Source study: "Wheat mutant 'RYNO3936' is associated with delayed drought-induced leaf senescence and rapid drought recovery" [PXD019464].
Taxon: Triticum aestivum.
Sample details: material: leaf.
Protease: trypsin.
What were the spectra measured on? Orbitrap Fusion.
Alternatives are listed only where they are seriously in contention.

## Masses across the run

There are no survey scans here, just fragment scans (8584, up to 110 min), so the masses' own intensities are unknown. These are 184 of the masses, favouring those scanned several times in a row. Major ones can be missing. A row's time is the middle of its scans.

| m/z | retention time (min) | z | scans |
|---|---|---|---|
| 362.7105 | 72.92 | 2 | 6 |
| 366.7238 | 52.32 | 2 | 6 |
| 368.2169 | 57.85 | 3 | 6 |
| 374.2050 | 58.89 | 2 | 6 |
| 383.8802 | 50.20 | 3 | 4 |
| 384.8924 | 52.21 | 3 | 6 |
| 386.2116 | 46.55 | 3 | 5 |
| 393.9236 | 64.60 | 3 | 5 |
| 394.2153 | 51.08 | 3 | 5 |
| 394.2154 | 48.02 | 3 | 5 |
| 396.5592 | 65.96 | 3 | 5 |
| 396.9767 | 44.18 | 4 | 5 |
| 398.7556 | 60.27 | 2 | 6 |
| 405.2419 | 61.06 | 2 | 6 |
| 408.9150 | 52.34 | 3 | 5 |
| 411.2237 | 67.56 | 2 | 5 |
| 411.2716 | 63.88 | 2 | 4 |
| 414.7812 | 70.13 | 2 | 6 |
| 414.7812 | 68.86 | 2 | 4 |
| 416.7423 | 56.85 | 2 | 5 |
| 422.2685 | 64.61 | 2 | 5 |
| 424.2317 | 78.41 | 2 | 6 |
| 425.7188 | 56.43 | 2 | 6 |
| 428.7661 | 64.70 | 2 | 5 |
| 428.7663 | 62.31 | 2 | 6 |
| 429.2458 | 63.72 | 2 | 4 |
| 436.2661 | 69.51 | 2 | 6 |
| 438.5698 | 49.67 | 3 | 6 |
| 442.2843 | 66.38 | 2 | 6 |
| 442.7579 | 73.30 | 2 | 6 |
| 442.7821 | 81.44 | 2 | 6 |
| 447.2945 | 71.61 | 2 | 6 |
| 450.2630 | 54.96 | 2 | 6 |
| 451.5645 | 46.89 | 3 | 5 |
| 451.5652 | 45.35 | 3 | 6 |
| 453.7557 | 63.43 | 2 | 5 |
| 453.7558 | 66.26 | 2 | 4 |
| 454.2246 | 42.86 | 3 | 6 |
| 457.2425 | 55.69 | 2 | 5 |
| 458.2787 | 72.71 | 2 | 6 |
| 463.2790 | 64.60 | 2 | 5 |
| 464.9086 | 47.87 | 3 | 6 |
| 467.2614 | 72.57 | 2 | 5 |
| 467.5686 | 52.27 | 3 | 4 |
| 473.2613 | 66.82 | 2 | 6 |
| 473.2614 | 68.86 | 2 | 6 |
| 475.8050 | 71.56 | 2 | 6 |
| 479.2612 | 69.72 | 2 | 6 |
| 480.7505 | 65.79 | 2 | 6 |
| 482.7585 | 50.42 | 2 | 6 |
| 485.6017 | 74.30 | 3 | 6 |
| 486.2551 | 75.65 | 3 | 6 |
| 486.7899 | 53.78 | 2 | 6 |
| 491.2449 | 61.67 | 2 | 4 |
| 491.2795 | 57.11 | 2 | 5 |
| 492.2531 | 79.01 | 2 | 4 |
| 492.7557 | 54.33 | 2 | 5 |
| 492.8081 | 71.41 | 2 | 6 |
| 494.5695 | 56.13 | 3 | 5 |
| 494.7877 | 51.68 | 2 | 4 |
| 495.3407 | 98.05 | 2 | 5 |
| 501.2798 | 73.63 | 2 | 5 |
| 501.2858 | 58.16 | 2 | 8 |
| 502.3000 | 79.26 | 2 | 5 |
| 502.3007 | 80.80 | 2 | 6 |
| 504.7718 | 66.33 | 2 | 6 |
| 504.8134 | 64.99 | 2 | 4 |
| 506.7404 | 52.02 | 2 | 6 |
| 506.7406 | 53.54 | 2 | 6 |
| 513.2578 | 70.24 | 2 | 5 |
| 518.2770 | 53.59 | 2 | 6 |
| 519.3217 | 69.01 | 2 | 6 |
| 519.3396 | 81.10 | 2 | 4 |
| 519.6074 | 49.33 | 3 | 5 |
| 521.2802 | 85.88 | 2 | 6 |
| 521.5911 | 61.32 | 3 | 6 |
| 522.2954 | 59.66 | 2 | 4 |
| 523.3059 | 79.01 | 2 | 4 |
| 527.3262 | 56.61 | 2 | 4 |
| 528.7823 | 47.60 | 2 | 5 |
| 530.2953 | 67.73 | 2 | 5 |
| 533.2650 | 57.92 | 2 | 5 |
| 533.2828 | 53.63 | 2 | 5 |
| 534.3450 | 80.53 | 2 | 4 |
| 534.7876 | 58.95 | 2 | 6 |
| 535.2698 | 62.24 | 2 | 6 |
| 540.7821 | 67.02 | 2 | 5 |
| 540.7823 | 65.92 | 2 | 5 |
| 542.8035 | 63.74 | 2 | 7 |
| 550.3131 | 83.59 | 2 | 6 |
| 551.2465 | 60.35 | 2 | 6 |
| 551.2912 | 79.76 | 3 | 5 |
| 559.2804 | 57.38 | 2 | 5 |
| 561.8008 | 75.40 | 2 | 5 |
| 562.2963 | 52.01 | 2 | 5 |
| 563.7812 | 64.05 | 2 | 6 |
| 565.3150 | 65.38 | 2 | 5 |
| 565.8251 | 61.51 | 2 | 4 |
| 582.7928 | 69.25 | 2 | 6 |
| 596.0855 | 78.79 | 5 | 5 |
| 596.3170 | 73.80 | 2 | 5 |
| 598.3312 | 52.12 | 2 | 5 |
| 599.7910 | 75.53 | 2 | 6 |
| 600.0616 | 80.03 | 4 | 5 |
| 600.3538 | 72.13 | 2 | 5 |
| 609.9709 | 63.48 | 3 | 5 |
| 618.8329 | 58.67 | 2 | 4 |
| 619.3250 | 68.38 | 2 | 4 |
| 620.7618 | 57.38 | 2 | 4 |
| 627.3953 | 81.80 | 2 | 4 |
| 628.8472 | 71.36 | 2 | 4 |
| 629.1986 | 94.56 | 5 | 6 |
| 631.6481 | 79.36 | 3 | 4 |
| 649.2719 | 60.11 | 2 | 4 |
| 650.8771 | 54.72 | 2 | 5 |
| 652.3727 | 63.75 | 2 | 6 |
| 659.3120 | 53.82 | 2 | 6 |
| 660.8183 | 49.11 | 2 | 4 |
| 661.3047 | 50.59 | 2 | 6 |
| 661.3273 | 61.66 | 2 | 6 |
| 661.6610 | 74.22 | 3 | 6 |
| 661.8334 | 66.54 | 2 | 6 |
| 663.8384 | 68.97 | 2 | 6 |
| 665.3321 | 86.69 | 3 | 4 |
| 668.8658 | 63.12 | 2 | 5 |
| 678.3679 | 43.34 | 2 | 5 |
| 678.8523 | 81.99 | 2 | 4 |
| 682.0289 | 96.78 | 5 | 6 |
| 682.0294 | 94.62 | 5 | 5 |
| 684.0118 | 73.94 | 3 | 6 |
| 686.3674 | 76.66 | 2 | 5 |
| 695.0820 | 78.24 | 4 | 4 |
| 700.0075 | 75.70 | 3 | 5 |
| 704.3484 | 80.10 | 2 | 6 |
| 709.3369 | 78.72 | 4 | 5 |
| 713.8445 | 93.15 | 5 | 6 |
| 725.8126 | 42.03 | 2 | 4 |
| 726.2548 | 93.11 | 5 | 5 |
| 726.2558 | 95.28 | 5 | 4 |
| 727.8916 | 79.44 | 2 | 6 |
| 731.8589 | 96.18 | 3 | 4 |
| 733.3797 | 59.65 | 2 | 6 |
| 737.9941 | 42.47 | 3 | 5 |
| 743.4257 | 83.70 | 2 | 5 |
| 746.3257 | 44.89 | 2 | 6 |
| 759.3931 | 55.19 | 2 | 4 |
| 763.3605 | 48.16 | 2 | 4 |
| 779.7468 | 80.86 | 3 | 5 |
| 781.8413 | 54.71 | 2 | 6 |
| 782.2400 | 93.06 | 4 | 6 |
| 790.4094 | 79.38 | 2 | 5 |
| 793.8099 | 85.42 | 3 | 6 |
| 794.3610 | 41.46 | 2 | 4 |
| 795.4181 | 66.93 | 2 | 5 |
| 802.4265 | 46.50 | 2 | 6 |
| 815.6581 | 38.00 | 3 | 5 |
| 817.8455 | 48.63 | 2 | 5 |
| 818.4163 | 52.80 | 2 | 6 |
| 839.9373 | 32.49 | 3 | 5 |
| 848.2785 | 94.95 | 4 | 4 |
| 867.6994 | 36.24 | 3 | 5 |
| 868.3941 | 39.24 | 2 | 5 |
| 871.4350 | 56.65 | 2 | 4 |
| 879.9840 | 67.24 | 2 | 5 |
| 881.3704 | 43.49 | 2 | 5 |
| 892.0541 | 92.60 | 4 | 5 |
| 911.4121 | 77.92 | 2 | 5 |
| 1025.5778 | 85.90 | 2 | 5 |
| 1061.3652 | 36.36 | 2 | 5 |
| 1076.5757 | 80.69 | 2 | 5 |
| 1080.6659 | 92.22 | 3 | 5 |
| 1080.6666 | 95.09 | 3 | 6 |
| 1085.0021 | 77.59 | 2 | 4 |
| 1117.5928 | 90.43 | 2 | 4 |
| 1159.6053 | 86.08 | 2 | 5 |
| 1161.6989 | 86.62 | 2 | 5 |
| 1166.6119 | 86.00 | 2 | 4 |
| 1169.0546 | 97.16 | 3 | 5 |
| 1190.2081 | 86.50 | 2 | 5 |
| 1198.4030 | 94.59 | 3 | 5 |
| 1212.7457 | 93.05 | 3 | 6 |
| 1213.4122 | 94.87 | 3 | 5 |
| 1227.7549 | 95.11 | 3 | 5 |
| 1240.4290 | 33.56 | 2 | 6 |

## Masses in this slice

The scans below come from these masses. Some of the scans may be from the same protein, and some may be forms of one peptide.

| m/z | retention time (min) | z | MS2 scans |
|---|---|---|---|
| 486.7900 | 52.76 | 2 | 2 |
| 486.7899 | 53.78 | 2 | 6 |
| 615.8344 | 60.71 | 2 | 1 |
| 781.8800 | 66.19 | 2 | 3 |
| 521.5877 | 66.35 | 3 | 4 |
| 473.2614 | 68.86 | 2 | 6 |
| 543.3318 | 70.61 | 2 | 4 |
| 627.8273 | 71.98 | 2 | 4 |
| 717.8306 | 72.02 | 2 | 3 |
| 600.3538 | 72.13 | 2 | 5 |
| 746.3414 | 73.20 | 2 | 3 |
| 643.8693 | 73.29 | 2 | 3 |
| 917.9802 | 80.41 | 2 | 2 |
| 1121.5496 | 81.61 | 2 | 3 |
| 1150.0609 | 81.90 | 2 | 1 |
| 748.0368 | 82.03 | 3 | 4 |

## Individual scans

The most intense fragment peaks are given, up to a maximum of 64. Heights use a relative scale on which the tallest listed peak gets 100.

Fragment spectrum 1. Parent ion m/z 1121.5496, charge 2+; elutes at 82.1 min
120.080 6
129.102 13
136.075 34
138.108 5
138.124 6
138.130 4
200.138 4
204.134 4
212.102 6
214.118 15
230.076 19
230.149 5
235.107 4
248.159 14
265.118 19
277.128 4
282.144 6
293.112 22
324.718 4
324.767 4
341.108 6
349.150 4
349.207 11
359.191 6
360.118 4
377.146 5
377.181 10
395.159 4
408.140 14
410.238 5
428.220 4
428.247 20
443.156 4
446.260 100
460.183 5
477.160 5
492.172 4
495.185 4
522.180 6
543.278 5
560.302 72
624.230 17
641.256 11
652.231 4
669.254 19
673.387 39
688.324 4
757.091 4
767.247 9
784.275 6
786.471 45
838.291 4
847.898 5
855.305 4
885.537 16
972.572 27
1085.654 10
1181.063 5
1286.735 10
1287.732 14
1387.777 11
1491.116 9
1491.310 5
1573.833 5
Fragment assignments: 248.16 [y2+]; 349.21 [y3+]; 446.26 [y4+]; 560.30 [y5+]; 673.39 [y6+]; 786.47 [y7+]; 885.54 [y8+]; 972.57 [y9+]; 1085.65 [y10+]; 1286.74 [y12+]; 1387.78 [y13+]; 1573.83 [y15+]; 293.11 [b2+]; 408.14 [b3+]; 522.18 [b4+]; 669.25 [b5+]; 784.28 [b6+]; 855.31 [b7+]; 129.10 [y1-H2O+]; 230.15 [y2-H2O+]; 428.25 [y4-H2O+]; 543.28 [y5-NH3+]; 652.23 [b5-NH3+]; 767.25 [b6-NH3+]; 838.29 [b7-NH3+]; 265.12 [a2+]; 641.26 [a5+]; 212.10 [internal NP]; 230.08 [internal DN]; 377.15 [internal DNF]; 492.17 [internal DNFD]; 120.08 [imm(F)]; 136.08 [imm(Y)]; 1287.73 [y12+ M+1]
Leading candidate: YEDNFDATSNLSVIINPTTK, 0.99
From: Oxygen-evolving enhancer protein 2, chloroplastic (PSBP, Q00434)

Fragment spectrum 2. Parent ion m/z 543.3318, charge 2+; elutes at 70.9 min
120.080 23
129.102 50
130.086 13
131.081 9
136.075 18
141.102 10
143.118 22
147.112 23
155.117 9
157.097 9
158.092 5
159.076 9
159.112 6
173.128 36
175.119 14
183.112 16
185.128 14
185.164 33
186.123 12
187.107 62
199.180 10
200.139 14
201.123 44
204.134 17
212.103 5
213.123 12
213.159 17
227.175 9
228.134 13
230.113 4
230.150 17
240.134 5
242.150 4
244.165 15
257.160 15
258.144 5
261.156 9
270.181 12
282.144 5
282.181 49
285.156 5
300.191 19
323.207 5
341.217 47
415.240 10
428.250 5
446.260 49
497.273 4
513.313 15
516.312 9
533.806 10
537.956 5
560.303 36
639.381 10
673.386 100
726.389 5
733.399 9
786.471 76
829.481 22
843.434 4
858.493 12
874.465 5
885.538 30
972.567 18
Compared with scan 1, the neutral mass is about 1156.44 Da lighter. Recurring here: scan 1's y4+, y5+, y6+, y7+, y8+ and y9+.
Fragment assignments: 147.11 [y1+]; 446.26 [y4+]; 560.30 [y5+]; 673.39 [y6+]; 786.47 [y7+]; 885.54 [y8+]; 972.57 [y9+]; 201.12 [b2+]; 300.19 [b3+]; 129.10 [y1-H2O+]; 130.09 [y1-NH3+]; 230.15 [y2-H2O+]; 428.25 [y4-H2O+]; 183.11 [b2-H2O+]; 282.18 [b3-H2O+]; 173.13 [a2+]; 159.11 [internal SV-CO]; 185.16 [internal VI-CO]; 187.11 [internal SV]; 199.18 [internal II-CO]; 200.14 [internal IN-CO]; 212.10 [internal NP]; 213.16 [internal VI]; 227.18 [internal II]; 228.13 [internal IN]; 341.22 [internal IIN]
Leading candidate: LSVIINPTTK, 0.99
From: Oxygen-evolving enhancer protein 2, chloroplastic (PSBP, Q00434)

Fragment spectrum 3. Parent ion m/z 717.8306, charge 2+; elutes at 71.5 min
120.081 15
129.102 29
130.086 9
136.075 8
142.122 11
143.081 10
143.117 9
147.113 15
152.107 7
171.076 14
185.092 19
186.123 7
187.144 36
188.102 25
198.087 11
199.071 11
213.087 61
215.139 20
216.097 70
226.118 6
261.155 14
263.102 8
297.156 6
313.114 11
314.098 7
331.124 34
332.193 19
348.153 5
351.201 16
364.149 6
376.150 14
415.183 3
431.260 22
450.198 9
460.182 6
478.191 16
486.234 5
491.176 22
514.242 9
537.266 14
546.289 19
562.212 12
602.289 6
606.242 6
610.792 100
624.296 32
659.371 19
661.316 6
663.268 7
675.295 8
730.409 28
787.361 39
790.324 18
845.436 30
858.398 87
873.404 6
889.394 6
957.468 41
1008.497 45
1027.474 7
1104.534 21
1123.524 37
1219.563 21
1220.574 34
Fragment assignments: 147.11 [y1+]; 351.20 [y3+]; 537.27 [y5+]; 624.30 [y6+]; 787.36 [y7+]; 858.40 [y8+]; 957.47 [y9+]; 1104.53 [y10+]; 1219.56 [y11+]; 216.10 [b2+]; 331.12 [b3+]; 478.19 [b4+]; 129.10 [y1-H2O+]; 130.09 [y1-NH3+]; 198.09 [b2-H2O+]; 199.07 [b2-NH3+]; 313.11 [b3-H2O+]; 314.10 [b3-NH3+]; 460.18 [b4-H2O+]; 188.10 [a2+]; 450.20 [a4+]; 364.15 [internal TDF]; 120.08 [imm(F)]; 136.08 [imm(Y)]
Leading candidate: NTDFVAYSGEGFK, 0.99
From: Oxygen-evolving enhancer protein 2, chloroplastic (PSBP, Q00434)
Probable second peptide in the scan: LTPDYDALDVANK, 2+, precursor 717.86. Ions: 215.14 [b2+]; 261.16 [y2+]; 332.19 [y3+]; 431.26 [y4+]; 546.29 [y5+]; 659.37 [y6+]; 730.41 [y7+]; 845.44 [y8+]; 1008.50 [y9+]; 1123.52 [y10+]; 1220.57 [y11+]

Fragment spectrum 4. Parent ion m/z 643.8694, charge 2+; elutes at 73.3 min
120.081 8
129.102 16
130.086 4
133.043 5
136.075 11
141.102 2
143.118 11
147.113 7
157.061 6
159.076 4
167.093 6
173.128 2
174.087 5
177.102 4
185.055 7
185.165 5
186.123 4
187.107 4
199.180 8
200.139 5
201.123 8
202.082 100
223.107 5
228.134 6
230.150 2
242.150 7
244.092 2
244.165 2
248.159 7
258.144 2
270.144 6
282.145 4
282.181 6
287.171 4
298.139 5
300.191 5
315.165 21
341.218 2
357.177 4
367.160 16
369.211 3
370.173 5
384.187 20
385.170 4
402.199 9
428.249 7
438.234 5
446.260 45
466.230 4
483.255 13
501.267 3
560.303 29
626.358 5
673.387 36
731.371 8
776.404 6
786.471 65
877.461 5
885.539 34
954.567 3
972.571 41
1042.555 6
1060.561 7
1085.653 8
Compared with scan 2, the neutral mass is about 201.08 Da heavier. Shared peaks include that scan's y1+, y4+, y5+, y6+, y7+, y8+ and y9+. Moved by the same mass: scan 2's b2+ to 402.20 (b4+ here), b3+ to 501.27 (b5+ here).
Fragment assignments: 147.11 [y1+]; 248.16 [y2+]; 446.26 [y4+]; 560.30 [y5+]; 673.39 [y6+]; 786.47 [y7+]; 885.54 [y8+]; 972.57 [y9+]; 1085.65 [y10+]; 202.08 [b2+]; 315.17 [b3+]; 402.20 [b4+]; 501.27 [b5+]; 129.10 [y1-H2O+]; 130.09 [y1-NH3+]; 230.15 [y2-H2O+]; 428.25 [y4-H2O+]; 954.57 [y9-H2O+]; 185.06 [b2-NH3+]; 298.14 [b3-NH3+]; 384.19 [b4-H2O+]; 385.17 [b4-NH3+]; 483.26 [b5-H2O+]; 174.09 [a2+]; 287.17 [a3+]; 173.13 [internal LS-CO]; 187.11 [internal SV]; 200.14 [internal NL-CO]; 201.12 [internal LS]; 228.13 [internal NL]; 282.18 [internal LSV-H2O]; 300.19 [internal LSV]; 341.22 [internal IIN]
Leading candidate: SNLSVIINPTTK, 0.99
From: Oxygen-evolving enhancer protein 2, chloroplastic (PSBP, Q00434)

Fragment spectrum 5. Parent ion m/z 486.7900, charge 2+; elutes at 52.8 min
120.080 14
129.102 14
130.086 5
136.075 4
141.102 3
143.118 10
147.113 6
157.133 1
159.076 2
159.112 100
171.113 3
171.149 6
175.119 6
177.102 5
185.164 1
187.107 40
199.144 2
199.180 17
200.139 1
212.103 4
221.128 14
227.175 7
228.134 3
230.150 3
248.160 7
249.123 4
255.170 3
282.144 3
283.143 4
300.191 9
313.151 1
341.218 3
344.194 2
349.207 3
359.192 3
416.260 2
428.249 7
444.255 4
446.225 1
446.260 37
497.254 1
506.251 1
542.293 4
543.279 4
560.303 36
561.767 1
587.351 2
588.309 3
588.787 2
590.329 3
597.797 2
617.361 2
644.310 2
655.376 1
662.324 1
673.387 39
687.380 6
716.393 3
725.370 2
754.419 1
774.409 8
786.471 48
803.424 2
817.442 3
Relative to scan 2, the neutral mass is about 113.08 Da lighter. Shared peaks include scan 2's y1+, y4+, y5+, y6+ and y7+. Shifted by that mass: that scan's b3+ to 187.11 (b2+ here).
Fragment assignments: 147.11 [y1+]; 248.16 [y2+]; 349.21 [y3+]; 446.26 [y4+]; 560.30 [y5+]; 673.39 [y6+]; 786.47 [y7+]; 187.11 [b2+]; 300.19 [b3+]; 129.10 [y1-H2O+]; 130.09 [y1-NH3+]; 230.15 [y2-H2O+]; 428.25 [y4-H2O+]; 542.29 [y5-H2O+]; 543.28 [y5-NH3+]; 655.38 [y6-H2O+]; 159.11 [a2+]; 199.18 [internal II-CO]; 200.14 [internal IN-CO]; 212.10 [internal NP]; 227.18 [internal II]; 228.13 [internal IN]; 313.15 [internal NPT]; 341.22 [internal IIN]
Leading candidate: SVIINPTTK, 0.99
From: Oxygen-evolving enhancer protein 2, chloroplastic (PSBP, Q00434)

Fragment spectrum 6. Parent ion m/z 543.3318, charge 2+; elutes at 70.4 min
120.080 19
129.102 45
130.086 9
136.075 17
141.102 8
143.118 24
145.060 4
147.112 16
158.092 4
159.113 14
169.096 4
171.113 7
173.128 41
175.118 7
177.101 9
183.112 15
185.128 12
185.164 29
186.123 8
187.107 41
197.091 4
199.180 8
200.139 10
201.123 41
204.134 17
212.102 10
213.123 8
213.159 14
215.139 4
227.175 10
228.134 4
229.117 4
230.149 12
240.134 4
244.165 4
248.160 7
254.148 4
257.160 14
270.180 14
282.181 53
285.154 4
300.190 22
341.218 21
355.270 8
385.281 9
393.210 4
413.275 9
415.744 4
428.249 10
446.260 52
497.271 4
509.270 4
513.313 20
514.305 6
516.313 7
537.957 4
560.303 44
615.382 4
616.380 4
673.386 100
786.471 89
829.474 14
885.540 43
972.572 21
The same precursor as scan 2. The peaks in common include scan 2's b3+, y1+, y4+, y5+, y6+, y7+, y8+ and y9+.
Fragment assignments: 147.11 [y1+]; 248.16 [y2+]; 446.26 [y4+]; 560.30 [y5+]; 673.39 [y6+]; 786.47 [y7+]; 885.54 [y8+]; 972.57 [y9+]; 201.12 [b2+]; 300.19 [b3+]; 413.28 [b4+]; 129.10 [y1-H2O+]; 130.09 [y1-NH3+]; 230.15 [y2-H2O+]; 428.25 [y4-H2O+]; 183.11 [b2-H2O+]; 282.18 [b3-H2O+]; 173.13 [a2+]; 385.28 [a4+]; 159.11 [internal SV-CO]; 169.10 [internal SV-H2O]; 185.16 [internal VI-CO]; 187.11 [internal SV]; 199.18 [internal II-CO]; 200.14 [internal IN-CO]; 212.10 [internal NP]; 213.16 [internal VI]; 227.18 [internal II]; 228.13 [internal IN]; 341.22 [internal IIN]
Leading candidate: LSVIINPTTK, 0.99
From: Oxygen-evolving enhancer protein 2, chloroplastic (PSBP, Q00434)

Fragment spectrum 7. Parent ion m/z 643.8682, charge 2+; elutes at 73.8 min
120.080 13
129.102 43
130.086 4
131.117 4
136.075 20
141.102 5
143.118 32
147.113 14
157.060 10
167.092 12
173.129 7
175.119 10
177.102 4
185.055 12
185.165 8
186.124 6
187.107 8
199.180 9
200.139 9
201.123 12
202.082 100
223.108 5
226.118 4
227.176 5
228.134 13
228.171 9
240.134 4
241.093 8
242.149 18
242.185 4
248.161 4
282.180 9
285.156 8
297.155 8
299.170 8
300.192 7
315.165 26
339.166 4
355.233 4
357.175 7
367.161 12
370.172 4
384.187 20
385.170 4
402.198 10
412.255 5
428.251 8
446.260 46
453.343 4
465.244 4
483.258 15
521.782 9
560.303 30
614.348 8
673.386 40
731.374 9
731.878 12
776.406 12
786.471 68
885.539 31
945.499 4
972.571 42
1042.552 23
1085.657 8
Same precursor as scan 4. The peaks in common include that scan's y2+, y4+, y5+, y6+, y7+, y8+, y9+ and y10+.
Fragment assignments: 147.11 [y1+]; 248.16 [y2+]; 446.26 [y4+]; 560.30 [y5+]; 673.39 [y6+]; 786.47 [y7+]; 885.54 [y8+]; 972.57 [y9+]; 1085.66 [y10+]; 202.08 [b2+]; 315.17 [b3+]; 402.20 [b4+]; 614.35 [b6+]; 129.10 [y1-H2O+]; 130.09 [y1-NH3+]; 428.25 [y4-H2O+]; 185.06 [b2-NH3+]; 297.16 [b3-H2O+]; 384.19 [b4-H2O+]; 385.17 [b4-NH3+]; 483.26 [b5-H2O+]; 173.13 [internal LS-CO]; 187.11 [internal SV]; 199.18 [internal II-CO]; 200.14 [internal NL-CO]; 201.12 [internal LS]; 227.18 [internal II]; 228.13 [internal NL]; 282.18 [internal LSV-H2O]; 300.19 [internal LSV]
Leading candidate: SNLSVIINPTTK, 0.99
From: Oxygen-evolving enhancer protein 2, chloroplastic (PSBP, Q00434)

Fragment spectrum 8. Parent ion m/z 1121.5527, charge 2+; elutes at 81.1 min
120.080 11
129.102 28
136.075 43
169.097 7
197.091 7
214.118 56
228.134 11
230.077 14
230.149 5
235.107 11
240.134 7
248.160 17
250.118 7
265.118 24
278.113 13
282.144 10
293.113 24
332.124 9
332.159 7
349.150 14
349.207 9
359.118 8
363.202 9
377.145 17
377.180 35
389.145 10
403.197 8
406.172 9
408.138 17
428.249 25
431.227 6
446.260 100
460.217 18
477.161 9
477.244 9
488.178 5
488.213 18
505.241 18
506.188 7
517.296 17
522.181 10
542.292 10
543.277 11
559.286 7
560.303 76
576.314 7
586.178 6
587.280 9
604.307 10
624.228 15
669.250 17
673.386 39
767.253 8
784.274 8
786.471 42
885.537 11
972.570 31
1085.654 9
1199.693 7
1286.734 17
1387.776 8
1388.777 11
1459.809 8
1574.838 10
The same precursor as scan 1. The peaks in common include scan 1's y5+, y6+, y7+, y8+, y9+, y10+, y12+ and y13+.
Fragment assignments: 248.16 [y2+]; 349.21 [y3+]; 446.26 [y4+]; 560.30 [y5+]; 673.39 [y6+]; 786.47 [y7+]; 885.54 [y8+]; 972.57 [y9+]; 1085.65 [y10+]; 1199.69 [y11+]; 1286.73 [y12+]; 1387.78 [y13+]; 293.11 [b2+]; 408.14 [b3+]; 522.18 [b4+]; 669.25 [b5+]; 784.27 [b6+]; 129.10 [y1-H2O+]; 230.15 [y2-H2O+]; 428.25 [y4-H2O+]; 542.29 [y5-H2O+]; 543.28 [y5-NH3+]; 767.25 [b6-NH3+]; 265.12 [a2+]; 228.13 [internal NL]; 230.08 [internal DN]; 359.12 [internal EDN]; 377.15 [internal DNF]; 506.19 [internal EDNF]; 120.08 [imm(F)]; 136.08 [imm(Y)]; 1388.78 [y13+ M+1]
Leading candidate: YEDNFDATSNLSVIINPTTK, 0.99
From: Oxygen-evolving enhancer protein 2, chloroplastic (PSBP, Q00434)

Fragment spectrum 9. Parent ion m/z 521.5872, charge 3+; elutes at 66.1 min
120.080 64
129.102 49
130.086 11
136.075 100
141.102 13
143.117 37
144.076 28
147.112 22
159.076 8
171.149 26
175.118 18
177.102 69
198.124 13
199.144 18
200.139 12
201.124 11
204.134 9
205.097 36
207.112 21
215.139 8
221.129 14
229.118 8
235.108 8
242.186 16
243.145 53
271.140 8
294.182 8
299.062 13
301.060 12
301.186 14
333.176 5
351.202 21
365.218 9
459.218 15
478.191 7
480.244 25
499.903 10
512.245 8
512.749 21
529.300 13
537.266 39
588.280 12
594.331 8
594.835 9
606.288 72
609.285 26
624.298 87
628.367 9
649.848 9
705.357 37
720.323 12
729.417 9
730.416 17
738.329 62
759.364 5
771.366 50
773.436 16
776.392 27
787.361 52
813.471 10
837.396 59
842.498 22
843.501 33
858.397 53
Against scan 3, the neutral mass is about 128.09 Da heavier. The peaks in common include scan 3's y1+, y3+, y5+, y6+, y7+ and y8+. Moved by the same mass: that scan's b3+ to 459.22 (b4+ here), b4+ to 606.29 (b5+ here).
Fragment assignments: 147.11 [y1+]; 294.18 [y2+]; 351.20 [y3+]; 480.24 [y4+]; 537.27 [y5+]; 624.30 [y6+]; 787.36 [y7+]; 858.40 [y8+]; 243.15 [b2+]; 459.22 [b4+]; 606.29 [b5+]; 705.36 [b6+]; 776.39 [b7+]; 129.10 [y1-H2O+]; 130.09 [y1-NH3+]; 588.28 [b5-H2O+]; 759.36 [b7-NH3+]; 177.10 [internal GF-CO]; 205.10 [internal GF]; 207.11 [internal AY-CO]; 235.11 [internal AY]; 478.19 [internal NTDF]; 120.08 [imm(F)]; 136.08 [imm(Y)]
Leading candidate: KNTDFVAYSGEGFK, 0.99
From: Oxygen-evolving enhancer protein 2, chloroplastic (PSBP, Q00434)

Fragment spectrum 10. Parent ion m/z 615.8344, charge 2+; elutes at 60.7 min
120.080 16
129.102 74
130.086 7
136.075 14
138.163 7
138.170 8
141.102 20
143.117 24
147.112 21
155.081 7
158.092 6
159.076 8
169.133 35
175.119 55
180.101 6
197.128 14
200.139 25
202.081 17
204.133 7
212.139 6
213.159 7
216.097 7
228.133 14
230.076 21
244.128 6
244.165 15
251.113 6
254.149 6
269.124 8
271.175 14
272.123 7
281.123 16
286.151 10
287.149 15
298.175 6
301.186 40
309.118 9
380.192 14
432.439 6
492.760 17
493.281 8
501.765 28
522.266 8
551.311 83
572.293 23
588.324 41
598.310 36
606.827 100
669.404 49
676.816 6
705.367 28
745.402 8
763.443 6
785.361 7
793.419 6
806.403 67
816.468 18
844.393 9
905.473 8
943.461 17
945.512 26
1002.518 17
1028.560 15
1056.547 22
Fragment assignments: 175.12 [y1+]; 669.40 [y6+]; 816.47 [y7+]; 945.51 [y8+]; 551.31 [y9++]; 286.15 [b2+]; 844.39 [b7+]; 943.46 [b8+]; 1056.55 [b9+]; 158.09 [y1-NH3+]; 271.18 [y2-NH3+]; 269.12 [b2-NH3+]; 606.83 [prec-H2O++]; 120.08 [imm(F)]
Leading candidate: EREFPGQVLR, 0.99
From: Oxygen-evolving enhancer protein 2, chloroplastic (PSBP, Q00434)

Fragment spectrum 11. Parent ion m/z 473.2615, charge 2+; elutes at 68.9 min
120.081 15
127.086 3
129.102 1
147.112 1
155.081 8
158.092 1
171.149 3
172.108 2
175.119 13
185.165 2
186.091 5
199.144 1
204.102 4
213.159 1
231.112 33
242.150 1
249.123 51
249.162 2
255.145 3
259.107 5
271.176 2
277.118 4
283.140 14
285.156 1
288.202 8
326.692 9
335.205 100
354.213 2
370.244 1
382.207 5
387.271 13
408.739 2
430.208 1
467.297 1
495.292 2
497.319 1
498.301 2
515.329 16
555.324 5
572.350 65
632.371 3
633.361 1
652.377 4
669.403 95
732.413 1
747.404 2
Relative to scan 10, the neutral mass is about 285.15 Da lighter. Shared peaks include scan 10's y1+ and y6+. Shifted by that mass, divided by the ion's charge: scan 10's y9++ to 408.74 (y7++ here).
Fragment assignments: 175.12 [y1+]; 288.20 [y2+]; 387.27 [y3+]; 515.33 [y4+]; 572.35 [y5+]; 669.40 [y6+]; 335.21 [y6++]; 408.74 [y7++]; 277.12 [b2+]; 158.09 [y1-NH3+]; 271.18 [y2-NH3+]; 370.24 [y3-NH3+]; 497.32 [y4-H2O+]; 498.30 [y4-NH3+]; 555.32 [y5-NH3+]; 652.38 [y6-NH3+]; 326.69 [y6-NH3++]; 259.11 [b2-H2O+]; 249.12 [a2+]; 127.09 [internal PG-CO]; 155.08 [internal PG]; 185.17 [internal VL-CO]; 213.16 [internal VL]; 283.14 [internal PGQ]; 285.16 [internal GQV]; 382.21 [internal PGQV]; 430.21 [internal FPGQ]; 495.29 [internal PGQVL]; 120.08 [imm(F)]
Leading candidate: EFPGQVLR, 0.99
From: Oxygen-evolving enhancer protein 2, chloroplastic (PSBP, Q00434)

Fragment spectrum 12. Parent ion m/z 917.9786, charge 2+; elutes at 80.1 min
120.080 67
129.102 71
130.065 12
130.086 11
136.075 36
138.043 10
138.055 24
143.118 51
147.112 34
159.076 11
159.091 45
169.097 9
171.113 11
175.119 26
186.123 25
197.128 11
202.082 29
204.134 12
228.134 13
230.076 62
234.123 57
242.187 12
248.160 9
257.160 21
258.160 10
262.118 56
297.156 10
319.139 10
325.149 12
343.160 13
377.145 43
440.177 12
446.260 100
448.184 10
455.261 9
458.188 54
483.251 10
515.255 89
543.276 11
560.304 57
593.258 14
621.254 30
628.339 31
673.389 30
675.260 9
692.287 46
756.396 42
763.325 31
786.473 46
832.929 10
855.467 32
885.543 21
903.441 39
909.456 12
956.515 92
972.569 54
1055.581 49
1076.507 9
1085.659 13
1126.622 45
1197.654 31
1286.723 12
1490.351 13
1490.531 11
Against scan 1, this peptide measures about 407.14 Da lighter. Recurring here: that scan's y4+, y5+, y6+, y7+, y8+, y9+, y10+ and y12+. Moved by the same mass: scan 1's b5+ to 262.12 (b2+ here).
Fragment assignments: 147.11 [y1+]; 248.16 [y2+]; 446.26 [y4+]; 560.30 [y5+]; 673.39 [y6+]; 786.47 [y7+]; 885.54 [y8+]; 972.57 [y9+]; 1085.66 [y10+]; 1286.72 [y12+]; 262.12 [b2+]; 377.15 [b3+]; 448.18 [b4+]; 129.10 [y1-H2O+]; 130.09 [y1-NH3+]; 543.28 [y5-NH3+]; 234.12 [a2+]; 909.46 [prec-NH3++]; 120.08 [imm(F)]
Leading candidate: NFDATSNLSVIINPTTK, 0.99
From: Oxygen-evolving enhancer protein 2, chloroplastic (PSBP, Q00434)

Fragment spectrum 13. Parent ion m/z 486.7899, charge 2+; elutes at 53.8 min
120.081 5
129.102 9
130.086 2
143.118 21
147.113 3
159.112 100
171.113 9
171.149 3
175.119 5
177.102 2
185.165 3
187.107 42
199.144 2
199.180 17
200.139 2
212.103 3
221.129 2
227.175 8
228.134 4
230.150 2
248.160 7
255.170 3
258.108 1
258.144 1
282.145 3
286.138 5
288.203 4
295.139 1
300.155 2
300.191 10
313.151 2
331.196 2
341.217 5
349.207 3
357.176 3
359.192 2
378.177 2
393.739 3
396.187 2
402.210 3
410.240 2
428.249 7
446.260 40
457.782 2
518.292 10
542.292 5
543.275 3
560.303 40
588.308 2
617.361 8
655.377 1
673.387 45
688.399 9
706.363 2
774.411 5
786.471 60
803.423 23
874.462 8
Same precursor as scan 5. The peaks in common include scan 5's b3+, y1+, y2+, y3+, y4+, y5+, y6+ and y7+.
Fragment assignments: 147.11 [y1+]; 248.16 [y2+]; 349.21 [y3+]; 446.26 [y4+]; 560.30 [y5+]; 673.39 [y6+]; 786.47 [y7+]; 393.74 [y7++]; 187.11 [b2+]; 300.19 [b3+]; 129.10 [y1-H2O+]; 130.09 [y1-NH3+]; 230.15 [y2-H2O+]; 331.20 [y3-H2O+]; 428.25 [y4-H2O+]; 542.29 [y5-H2O+]; 543.28 [y5-NH3+]; 655.38 [y6-H2O+]; 159.11 [a2+]; 199.18 [internal II-CO]; 200.14 [internal IN-CO]; 212.10 [internal NP]; 227.18 [internal II]; 228.13 [internal IN]; 282.15 [internal PTT-H2O]; 295.14 [internal NPT-H2O]; 300.16 [internal PTT]; 313.15 [internal NPT]; 341.22 [internal IIN]
Leading candidate: SVIINPTTK, 0.99
From: Oxygen-evolving enhancer protein 2, chloroplastic (PSBP, Q00434)

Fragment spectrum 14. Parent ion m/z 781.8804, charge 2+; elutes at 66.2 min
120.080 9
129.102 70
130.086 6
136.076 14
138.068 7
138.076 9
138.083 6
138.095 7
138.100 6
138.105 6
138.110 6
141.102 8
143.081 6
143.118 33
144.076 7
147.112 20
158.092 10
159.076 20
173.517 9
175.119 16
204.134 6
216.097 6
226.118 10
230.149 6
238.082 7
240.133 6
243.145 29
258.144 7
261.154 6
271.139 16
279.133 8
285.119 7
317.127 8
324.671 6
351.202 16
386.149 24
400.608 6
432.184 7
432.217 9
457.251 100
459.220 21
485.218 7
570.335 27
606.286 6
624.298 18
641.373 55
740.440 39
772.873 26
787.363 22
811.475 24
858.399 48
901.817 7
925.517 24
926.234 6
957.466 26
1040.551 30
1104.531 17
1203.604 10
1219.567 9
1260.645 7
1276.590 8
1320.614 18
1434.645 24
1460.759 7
Same neutral mass as scan 9, at another charge and at about the same time. Shared peaks include scan 9's b2+, b4+, b5+, y1+, y3+, y6+, y7+ and y8+.
Fragment assignments: 147.11 [y1+]; 351.20 [y3+]; 624.30 [y6+]; 787.36 [y7+]; 858.40 [y8+]; 957.47 [y9+]; 1104.53 [y10+]; 1219.57 [y11+]; 1320.61 [y12+]; 1434.65 [y13+]; 243.15 [b2+]; 459.22 [b4+]; 606.29 [b5+]; 129.10 [y1-H2O+]; 130.09 [y1-NH3+]; 226.12 [b2-NH3+]; 772.87 [prec-H2O++]; 120.08 [imm(F)]; 136.08 [imm(Y)]
Leading candidate: KNTDFVAYSGEGFK, 0.99
From: Oxygen-evolving enhancer protein 2, chloroplastic (PSBP, Q00434)

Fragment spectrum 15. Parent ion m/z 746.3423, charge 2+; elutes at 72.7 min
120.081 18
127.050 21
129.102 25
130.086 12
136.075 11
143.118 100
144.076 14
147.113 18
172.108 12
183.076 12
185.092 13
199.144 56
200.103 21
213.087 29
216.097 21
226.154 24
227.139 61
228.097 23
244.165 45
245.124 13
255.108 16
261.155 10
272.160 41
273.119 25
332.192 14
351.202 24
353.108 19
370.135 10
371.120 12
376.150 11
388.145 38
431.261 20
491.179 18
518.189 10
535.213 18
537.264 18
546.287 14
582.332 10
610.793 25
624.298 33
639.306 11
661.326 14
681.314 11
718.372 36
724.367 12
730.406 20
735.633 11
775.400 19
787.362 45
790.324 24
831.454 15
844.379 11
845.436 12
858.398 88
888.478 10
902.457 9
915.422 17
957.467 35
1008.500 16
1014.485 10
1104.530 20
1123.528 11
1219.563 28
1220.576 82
Relative to scan 3, the neutral mass is about 57.02 Da heavier. Shared peaks include that scan's y3+, y5+, y6+, y7+, y8+, y9+, y10+ and y11+. Moved by the same mass: that scan's b2+ to 273.12, b3+ to 388.15, b4+ to 535.21.
Fragment assignments: 147.11 [y1+]; 351.20 [y3+]; 537.26 [y5+]; 624.30 [y6+]; 787.36 [y7+]; 858.40 [y8+]; 957.47 [y9+]; 1104.53 [y10+]; 1219.56 [y11+]; 273.12 [b2+]; 388.15 [b3+]; 535.21 [b4+]; 129.10 [y1-H2O+]; 130.09 [y1-NH3+]; 255.11 [b2-H2O+]; 370.14 [b3-H2O+]; 371.12 [b3-NH3+]; 518.19 [b4-NH3+]; 144.08 [a1+]; 245.12 [a2+]; 120.08 [imm(F)]; 136.08 [imm(Y)]
Leading candidate: (cam)-NTDFVAYSGEGFK, 0.55
From: Oxygen-evolving enhancer protein 2, chloroplastic (PSBP, Q00434), if the peptide is right

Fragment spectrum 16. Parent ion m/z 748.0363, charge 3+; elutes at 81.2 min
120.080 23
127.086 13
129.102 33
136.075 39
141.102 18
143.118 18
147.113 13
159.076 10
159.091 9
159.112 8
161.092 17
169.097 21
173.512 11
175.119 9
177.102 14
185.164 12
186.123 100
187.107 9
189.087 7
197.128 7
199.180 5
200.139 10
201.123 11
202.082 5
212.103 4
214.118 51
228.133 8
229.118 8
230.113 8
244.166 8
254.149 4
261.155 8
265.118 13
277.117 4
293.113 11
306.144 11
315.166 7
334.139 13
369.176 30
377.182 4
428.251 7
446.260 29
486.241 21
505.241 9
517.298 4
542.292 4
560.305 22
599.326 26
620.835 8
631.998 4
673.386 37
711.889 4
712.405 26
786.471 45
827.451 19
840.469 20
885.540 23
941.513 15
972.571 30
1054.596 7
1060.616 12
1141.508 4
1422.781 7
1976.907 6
Same neutral mass as scan 1, at another charge. The peaks in common include scan 1's b2+, y4+, y5+, y6+, y7+, y8+ and y9+.
Fragment assignments: 147.11 [y1+]; 446.26 [y4+]; 560.31 [y5+]; 673.39 [y6+]; 786.47 [y7+]; 885.54 [y8+]; 972.57 [y9+]; 293.11 [b2+]; 129.10 [y1-H2O+]; 428.25 [y4-H2O+]; 542.29 [y5-H2O+]; 1976.91 [b18-H2O+]; 265.12 [a2+]; 315.17 [internal SNL]; 334.14 [internal FDA]; 120.08 [imm(F)]; 136.08 [imm(Y)]
Leading candidate: YEDNFDATSNLSVIINPTTK, 0.90
From: Oxygen-evolving enhancer protein 2, chloroplastic (PSBP, Q00434)

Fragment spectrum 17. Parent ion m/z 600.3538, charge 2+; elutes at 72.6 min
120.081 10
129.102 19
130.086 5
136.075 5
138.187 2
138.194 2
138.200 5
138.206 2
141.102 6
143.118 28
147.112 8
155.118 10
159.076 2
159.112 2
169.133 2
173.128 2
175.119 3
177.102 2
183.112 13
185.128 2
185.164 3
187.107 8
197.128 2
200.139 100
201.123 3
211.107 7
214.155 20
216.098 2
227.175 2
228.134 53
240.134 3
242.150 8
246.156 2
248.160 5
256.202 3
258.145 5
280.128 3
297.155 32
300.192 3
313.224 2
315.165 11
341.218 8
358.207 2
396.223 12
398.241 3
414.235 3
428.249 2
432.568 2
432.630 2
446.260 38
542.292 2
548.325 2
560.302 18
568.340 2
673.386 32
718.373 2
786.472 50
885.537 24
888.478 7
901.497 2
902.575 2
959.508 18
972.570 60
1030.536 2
Compared with scan 7, the neutral mass is about 87.03 Da lighter. Recurring here: scan 7's y1+, y2+, y4+, y5+, y6+, y7+, y8+ and y9+. Moved by the same mass: that scan's b3+ to 228.13 (b2+ here), b4+ to 315.17 (b3+ here).
Fragment assignments: 147.11 [y1+]; 248.16 [y2+]; 446.26 [y4+]; 560.30 [y5+]; 673.39 [y6+]; 786.47 [y7+]; 885.54 [y8+]; 972.57 [y9+]; 228.13 [b2+]; 315.17 [b3+]; 414.24 [b4+]; 129.10 [y1-H2O+]; 130.09 [y1-NH3+]; 428.25 [y4-H2O+]; 542.29 [y5-H2O+]; 211.11 [b2-NH3+]; 297.16 [b3-H2O+]; 396.22 [b4-H2O+]; 200.14 [a2+]; 159.11 [internal SV-CO]; 173.13 [internal LS-CO]; 183.11 [internal LS-H2O]; 187.11 [internal SV]; 201.12 [internal LS]; 227.18 [internal II]; 300.19 [internal LSV]; 341.22 [internal IIN]
Leading candidate: NLSVIINPTTK, 0.99
From: Oxygen-evolving enhancer protein 2, chloroplastic (PSBP, Q00434)

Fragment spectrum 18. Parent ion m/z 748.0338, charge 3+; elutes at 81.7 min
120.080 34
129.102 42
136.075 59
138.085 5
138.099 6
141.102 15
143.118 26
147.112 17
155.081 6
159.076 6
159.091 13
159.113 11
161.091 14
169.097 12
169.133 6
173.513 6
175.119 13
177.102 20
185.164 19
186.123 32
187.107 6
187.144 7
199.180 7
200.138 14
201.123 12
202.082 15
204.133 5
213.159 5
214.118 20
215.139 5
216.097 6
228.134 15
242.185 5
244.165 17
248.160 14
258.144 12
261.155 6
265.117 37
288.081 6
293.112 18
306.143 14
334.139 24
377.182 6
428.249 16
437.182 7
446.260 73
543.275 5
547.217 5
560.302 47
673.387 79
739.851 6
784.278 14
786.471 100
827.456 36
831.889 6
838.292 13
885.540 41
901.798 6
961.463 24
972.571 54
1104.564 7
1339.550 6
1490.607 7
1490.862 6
Same neutral mass as scan 1, at another charge and at about the same time. Shared peaks include scan 1's b6+, y2+, y4+, y5+, y6+, y7+, y8+ and y9+.
Fragment assignments: 147.11 [y1+]; 248.16 [y2+]; 446.26 [y4+]; 560.30 [y5+]; 673.39 [y6+]; 786.47 [y7+]; 885.54 [y8+]; 972.57 [y9+]; 293.11 [b2+]; 784.28 [b6+]; 129.10 [y1-H2O+]; 428.25 [y4-H2O+]; 543.28 [y5-NH3+]; 838.29 [b7-NH3+]; 1339.55 [b12-H2O+]; 265.12 [a2+]; 159.11 [internal SV-CO]; 169.10 [internal SV-H2O]; 185.16 [internal VI-CO]; 187.11 [internal SV]; 200.14 [internal NL-CO]; 201.12 [internal LS]; 202.08 [internal SN]; 213.16 [internal VI]; 228.13 [internal NL]; 334.14 [internal FDA]; 120.08 [imm(F)]; 136.08 [imm(Y)]
Leading candidate: YEDNFDATSNLSVIINPTTK, 0.99
From: Oxygen-evolving enhancer protein 2, chloroplastic (PSBP, Q00434)

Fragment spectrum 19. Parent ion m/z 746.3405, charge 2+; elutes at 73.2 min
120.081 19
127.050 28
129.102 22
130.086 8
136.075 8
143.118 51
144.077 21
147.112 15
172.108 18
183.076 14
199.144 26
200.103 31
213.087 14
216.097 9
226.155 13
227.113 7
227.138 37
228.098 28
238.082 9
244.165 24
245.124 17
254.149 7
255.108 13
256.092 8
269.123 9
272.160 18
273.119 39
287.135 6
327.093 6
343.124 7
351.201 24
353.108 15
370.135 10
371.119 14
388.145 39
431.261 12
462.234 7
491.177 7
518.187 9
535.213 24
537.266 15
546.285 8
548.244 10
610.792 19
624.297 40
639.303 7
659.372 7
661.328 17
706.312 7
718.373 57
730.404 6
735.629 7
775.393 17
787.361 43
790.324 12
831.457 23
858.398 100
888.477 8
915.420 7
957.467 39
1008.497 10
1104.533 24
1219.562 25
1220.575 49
Fragment assignments: 147.11 [y1+]; 351.20 [y3+]; 537.27 [y5+]; 624.30 [y6+]; 787.36 [y7+]; 858.40 [y8+]; 957.47 [y9+]; 1104.53 [y10+]; 1219.56 [y11+]; 273.12 [b2+]; 388.15 [b3+]; 535.21 [b4+]; 129.10 [y1-H2O+]; 130.09 [y1-NH3+]; 462.23 [y4-H2O+]; 255.11 [b2-H2O+]; 256.09 [b2-NH3+]; 370.14 [b3-H2O+]; 371.12 [b3-NH3+]; 518.19 [b4-NH3+]; 144.08 [a1+]; 245.12 [a2+]; 120.08 [imm(F)]; 136.08 [imm(Y)]
Leading candidate: (cam)-NTDFVAYSGEGFK, 0.45
From: Oxygen-evolving enhancer protein 2, chloroplastic (PSBP, Q00434), if the peptide is right

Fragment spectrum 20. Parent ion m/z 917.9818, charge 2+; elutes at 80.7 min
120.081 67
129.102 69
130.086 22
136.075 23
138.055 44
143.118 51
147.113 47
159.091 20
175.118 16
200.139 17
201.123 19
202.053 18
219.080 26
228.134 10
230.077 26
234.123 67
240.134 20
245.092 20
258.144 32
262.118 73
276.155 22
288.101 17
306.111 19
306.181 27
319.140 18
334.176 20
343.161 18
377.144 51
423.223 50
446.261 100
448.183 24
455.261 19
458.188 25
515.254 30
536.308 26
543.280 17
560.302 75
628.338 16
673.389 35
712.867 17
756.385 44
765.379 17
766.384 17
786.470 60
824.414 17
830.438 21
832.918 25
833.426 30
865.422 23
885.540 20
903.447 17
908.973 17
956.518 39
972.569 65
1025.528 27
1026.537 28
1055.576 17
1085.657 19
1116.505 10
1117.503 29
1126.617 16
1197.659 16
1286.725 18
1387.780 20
Same precursor as scan 12. Recurring here: scan 12's y4+, y5+, y6+, y7+, y8+, y9+, y10+ and y12+.
Fragment assignments: 147.11 [y1+]; 446.26 [y4+]; 560.30 [y5+]; 673.39 [y6+]; 786.47 [y7+]; 885.54 [y8+]; 972.57 [y9+]; 1085.66 [y10+]; 1286.73 [y12+]; 1387.78 [y13+]; 262.12 [b2+]; 377.14 [b3+]; 448.18 [b4+]; 129.10 [y1-H2O+]; 130.09 [y1-NH3+]; 543.28 [y5-NH3+]; 245.09 [b2-NH3+]; 234.12 [a2+]; 908.97 [prec-H2O++]; 200.14 [internal NL-CO]; 201.12 [internal LS]; 228.13 [internal NL]; 120.08 [imm(F)]
Leading candidate: NFDATSNLSVIINPTTK, 0.99
From: Oxygen-evolving enhancer protein 2, chloroplastic (PSBP, Q00434)

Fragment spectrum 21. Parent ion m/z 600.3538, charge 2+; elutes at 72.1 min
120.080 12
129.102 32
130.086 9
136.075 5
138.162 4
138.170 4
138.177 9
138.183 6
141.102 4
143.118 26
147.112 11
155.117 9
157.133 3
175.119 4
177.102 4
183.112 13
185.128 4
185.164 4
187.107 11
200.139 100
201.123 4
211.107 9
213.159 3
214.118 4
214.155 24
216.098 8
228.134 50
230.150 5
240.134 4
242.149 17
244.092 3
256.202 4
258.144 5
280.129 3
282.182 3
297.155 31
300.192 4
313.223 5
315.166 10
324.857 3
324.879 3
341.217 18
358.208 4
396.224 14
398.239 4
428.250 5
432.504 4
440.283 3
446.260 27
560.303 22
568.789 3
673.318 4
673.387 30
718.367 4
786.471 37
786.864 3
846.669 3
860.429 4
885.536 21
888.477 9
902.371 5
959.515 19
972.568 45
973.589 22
The same precursor as scan 17. The peaks in common include that scan's b3+, y1+, y4+, y5+, y6+, y7+, y8+ and y9+.
Fragment assignments: 147.11 [y1+]; 446.26 [y4+]; 560.30 [y5+]; 673.39 [y6+]; 786.47 [y7+]; 885.54 [y8+]; 972.57 [y9+]; 228.13 [b2+]; 315.17 [b3+]; 129.10 [y1-H2O+]; 130.09 [y1-NH3+]; 230.15 [y2-H2O+]; 428.25 [y4-H2O+]; 211.11 [b2-NH3+]; 297.16 [b3-H2O+]; 396.22 [b4-H2O+]; 200.14 [a2+]; 183.11 [internal LS-H2O]; 185.16 [internal VI-CO]; 187.11 [internal SV]; 201.12 [internal LS]; 213.16 [internal VI]; 282.18 [internal LSV-H2O]; 300.19 [internal LSV]; 341.22 [internal IIN]; 440.28 [internal VIIN]
Leading candidate: NLSVIINPTTK, 0.99
From: Oxygen-evolving enhancer protein 2, chloroplastic (PSBP, Q00434)

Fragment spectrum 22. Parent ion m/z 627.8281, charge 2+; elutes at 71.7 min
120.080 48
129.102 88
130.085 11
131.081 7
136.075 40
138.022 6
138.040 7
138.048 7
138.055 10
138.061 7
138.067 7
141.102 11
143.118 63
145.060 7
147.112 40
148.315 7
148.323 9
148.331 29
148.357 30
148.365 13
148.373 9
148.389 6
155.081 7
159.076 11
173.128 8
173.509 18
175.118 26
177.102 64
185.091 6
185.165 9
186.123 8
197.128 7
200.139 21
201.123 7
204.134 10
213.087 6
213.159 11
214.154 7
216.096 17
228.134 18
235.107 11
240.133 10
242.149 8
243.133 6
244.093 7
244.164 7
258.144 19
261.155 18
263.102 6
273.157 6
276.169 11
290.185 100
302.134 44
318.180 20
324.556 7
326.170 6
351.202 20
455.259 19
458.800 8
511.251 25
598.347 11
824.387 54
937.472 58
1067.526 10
Fragment assignments: 147.11 [y1+]; 204.13 [y2+]; 261.16 [y3+]; 511.25 [y5+]; 824.39 [y8+]; 937.47 [y9+]; 318.18 [b3+]; 129.10 [y1-H2O+]; 130.09 [y1-NH3+]; 186.12 [y2-H2O+]; 177.10 [a2+]; 290.19 [a3+]; 216.10 [internal QS]; 120.08 [imm(F)]; 136.08 [imm(Y)]
Leading candidate: GFLLGQQSYGGK, 0.99
From: Oxygen-evolving enhancer protein 2, chloroplastic (PSBP, Q00434)

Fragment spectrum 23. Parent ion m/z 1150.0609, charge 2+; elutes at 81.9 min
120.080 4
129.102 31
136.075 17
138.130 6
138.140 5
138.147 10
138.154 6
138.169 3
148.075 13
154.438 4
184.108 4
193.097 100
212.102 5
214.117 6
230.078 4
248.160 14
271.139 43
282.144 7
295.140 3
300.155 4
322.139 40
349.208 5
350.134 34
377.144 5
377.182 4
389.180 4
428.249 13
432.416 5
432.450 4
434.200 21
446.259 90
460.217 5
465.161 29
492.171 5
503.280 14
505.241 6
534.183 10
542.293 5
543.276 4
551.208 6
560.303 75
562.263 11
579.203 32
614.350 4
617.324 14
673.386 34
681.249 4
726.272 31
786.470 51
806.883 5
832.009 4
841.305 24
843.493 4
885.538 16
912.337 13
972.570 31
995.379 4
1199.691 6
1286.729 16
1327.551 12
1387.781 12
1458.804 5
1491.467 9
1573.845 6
Relative to scan 8, the neutral mass is about 57.02 Da heavier. Shared peaks include scan 8's y5+, y6+, y7+, y8+, y9+, y11+, y12+ and y13+. Shifted by that mass: that scan's b2+ to 350.13, b3+ to 465.16, b4+ to 579.20, b5+ to 726.27, b6+ to 841.31.
Fragment assignments: 248.16 [y2+]; 349.21 [y3+]; 446.26 [y4+]; 560.30 [y5+]; 673.39 [y6+]; 786.47 [y7+]; 885.54 [y8+]; 972.57 [y9+]; 1199.69 [y11+]; 1286.73 [y12+]; 1387.78 [y13+]; 1458.80 [y14+]; 1573.85 [y15+]; 350.13 [b2+]; 465.16 [b3+]; 579.20 [b4+]; 726.27 [b5+]; 841.31 [b6+]; 912.34 [b7+]; 1327.55 [b11+]; 129.10 [y1-H2O+]; 428.25 [y4-H2O+]; 542.29 [y5-H2O+]; 543.28 [y5-NH3+]; 995.38 [b8-H2O+]; 193.10 [a1+]; 322.14 [a2+]; 551.21 [a4+]; 184.11 [internal NP-CO]; 212.10 [internal NP]; 230.08 [internal DN]; 282.14 [internal PTT-H2O]; 300.16 [internal PTT]; 377.14 [internal DNF]; 492.17 [internal DNFD]; 120.08 [imm(F)]; 136.08 [imm(Y)]
Leading candidate: (cam)-YEDNFDATSNLSVIINPTTK, 0.70
From: Oxygen-evolving enhancer protein 2, chloroplastic (PSBP, Q00434), if the peptide is right

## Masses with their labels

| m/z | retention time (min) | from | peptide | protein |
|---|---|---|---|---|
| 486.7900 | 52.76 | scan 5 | SVIINPTTK | PSBP |
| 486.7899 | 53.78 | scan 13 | SVIINPTTK | PSBP |
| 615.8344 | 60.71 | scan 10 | EREFPGQVLR | PSBP |
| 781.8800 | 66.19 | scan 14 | KNTDFVAYSGEGFK | PSBP |
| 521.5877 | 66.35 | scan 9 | KNTDFVAYSGEGFK | PSBP |
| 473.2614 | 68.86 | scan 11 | EFPGQVLR | PSBP |
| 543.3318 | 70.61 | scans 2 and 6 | LSVIINPTTK | PSBP |
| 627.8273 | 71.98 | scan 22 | GFLLGQQSYGGK | PSBP |
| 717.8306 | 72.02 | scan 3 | NTDFVAYSGEGFK | PSBP |
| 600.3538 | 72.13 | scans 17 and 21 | NLSVIINPTTK | PSBP |
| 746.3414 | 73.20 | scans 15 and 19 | (cam)-NTDFVAYSGEGFK (uncertain) | PSBP, if the peptide is right |
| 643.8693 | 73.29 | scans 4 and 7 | SNLSVIINPTTK | PSBP |
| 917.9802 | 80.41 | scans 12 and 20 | NFDATSNLSVIINPTTK | PSBP |
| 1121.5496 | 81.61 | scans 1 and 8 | YEDNFDATSNLSVIINPTTK | PSBP |
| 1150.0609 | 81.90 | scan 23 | (cam)-YEDNFDATSNLSVIINPTTK (uncertain) | PSBP, if the peptide is right |
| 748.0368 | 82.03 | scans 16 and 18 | YEDNFDATSNLSVIINPTTK | PSBP |

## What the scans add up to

- Scans 1, 2, 3, 4, 5, 6, 7, 8, 9, 10, 11, 12, 13, 14, 16, 17, 18, 20, 21 and 22: 11 peptides of Oxygen-evolving enhancer protein 2, chloroplastic (PSBP, Q00434). These scans cover residues 87-100, 112-141 and 158-169 of its 258 residues. Scans 15, 19 and 23 may belong here too.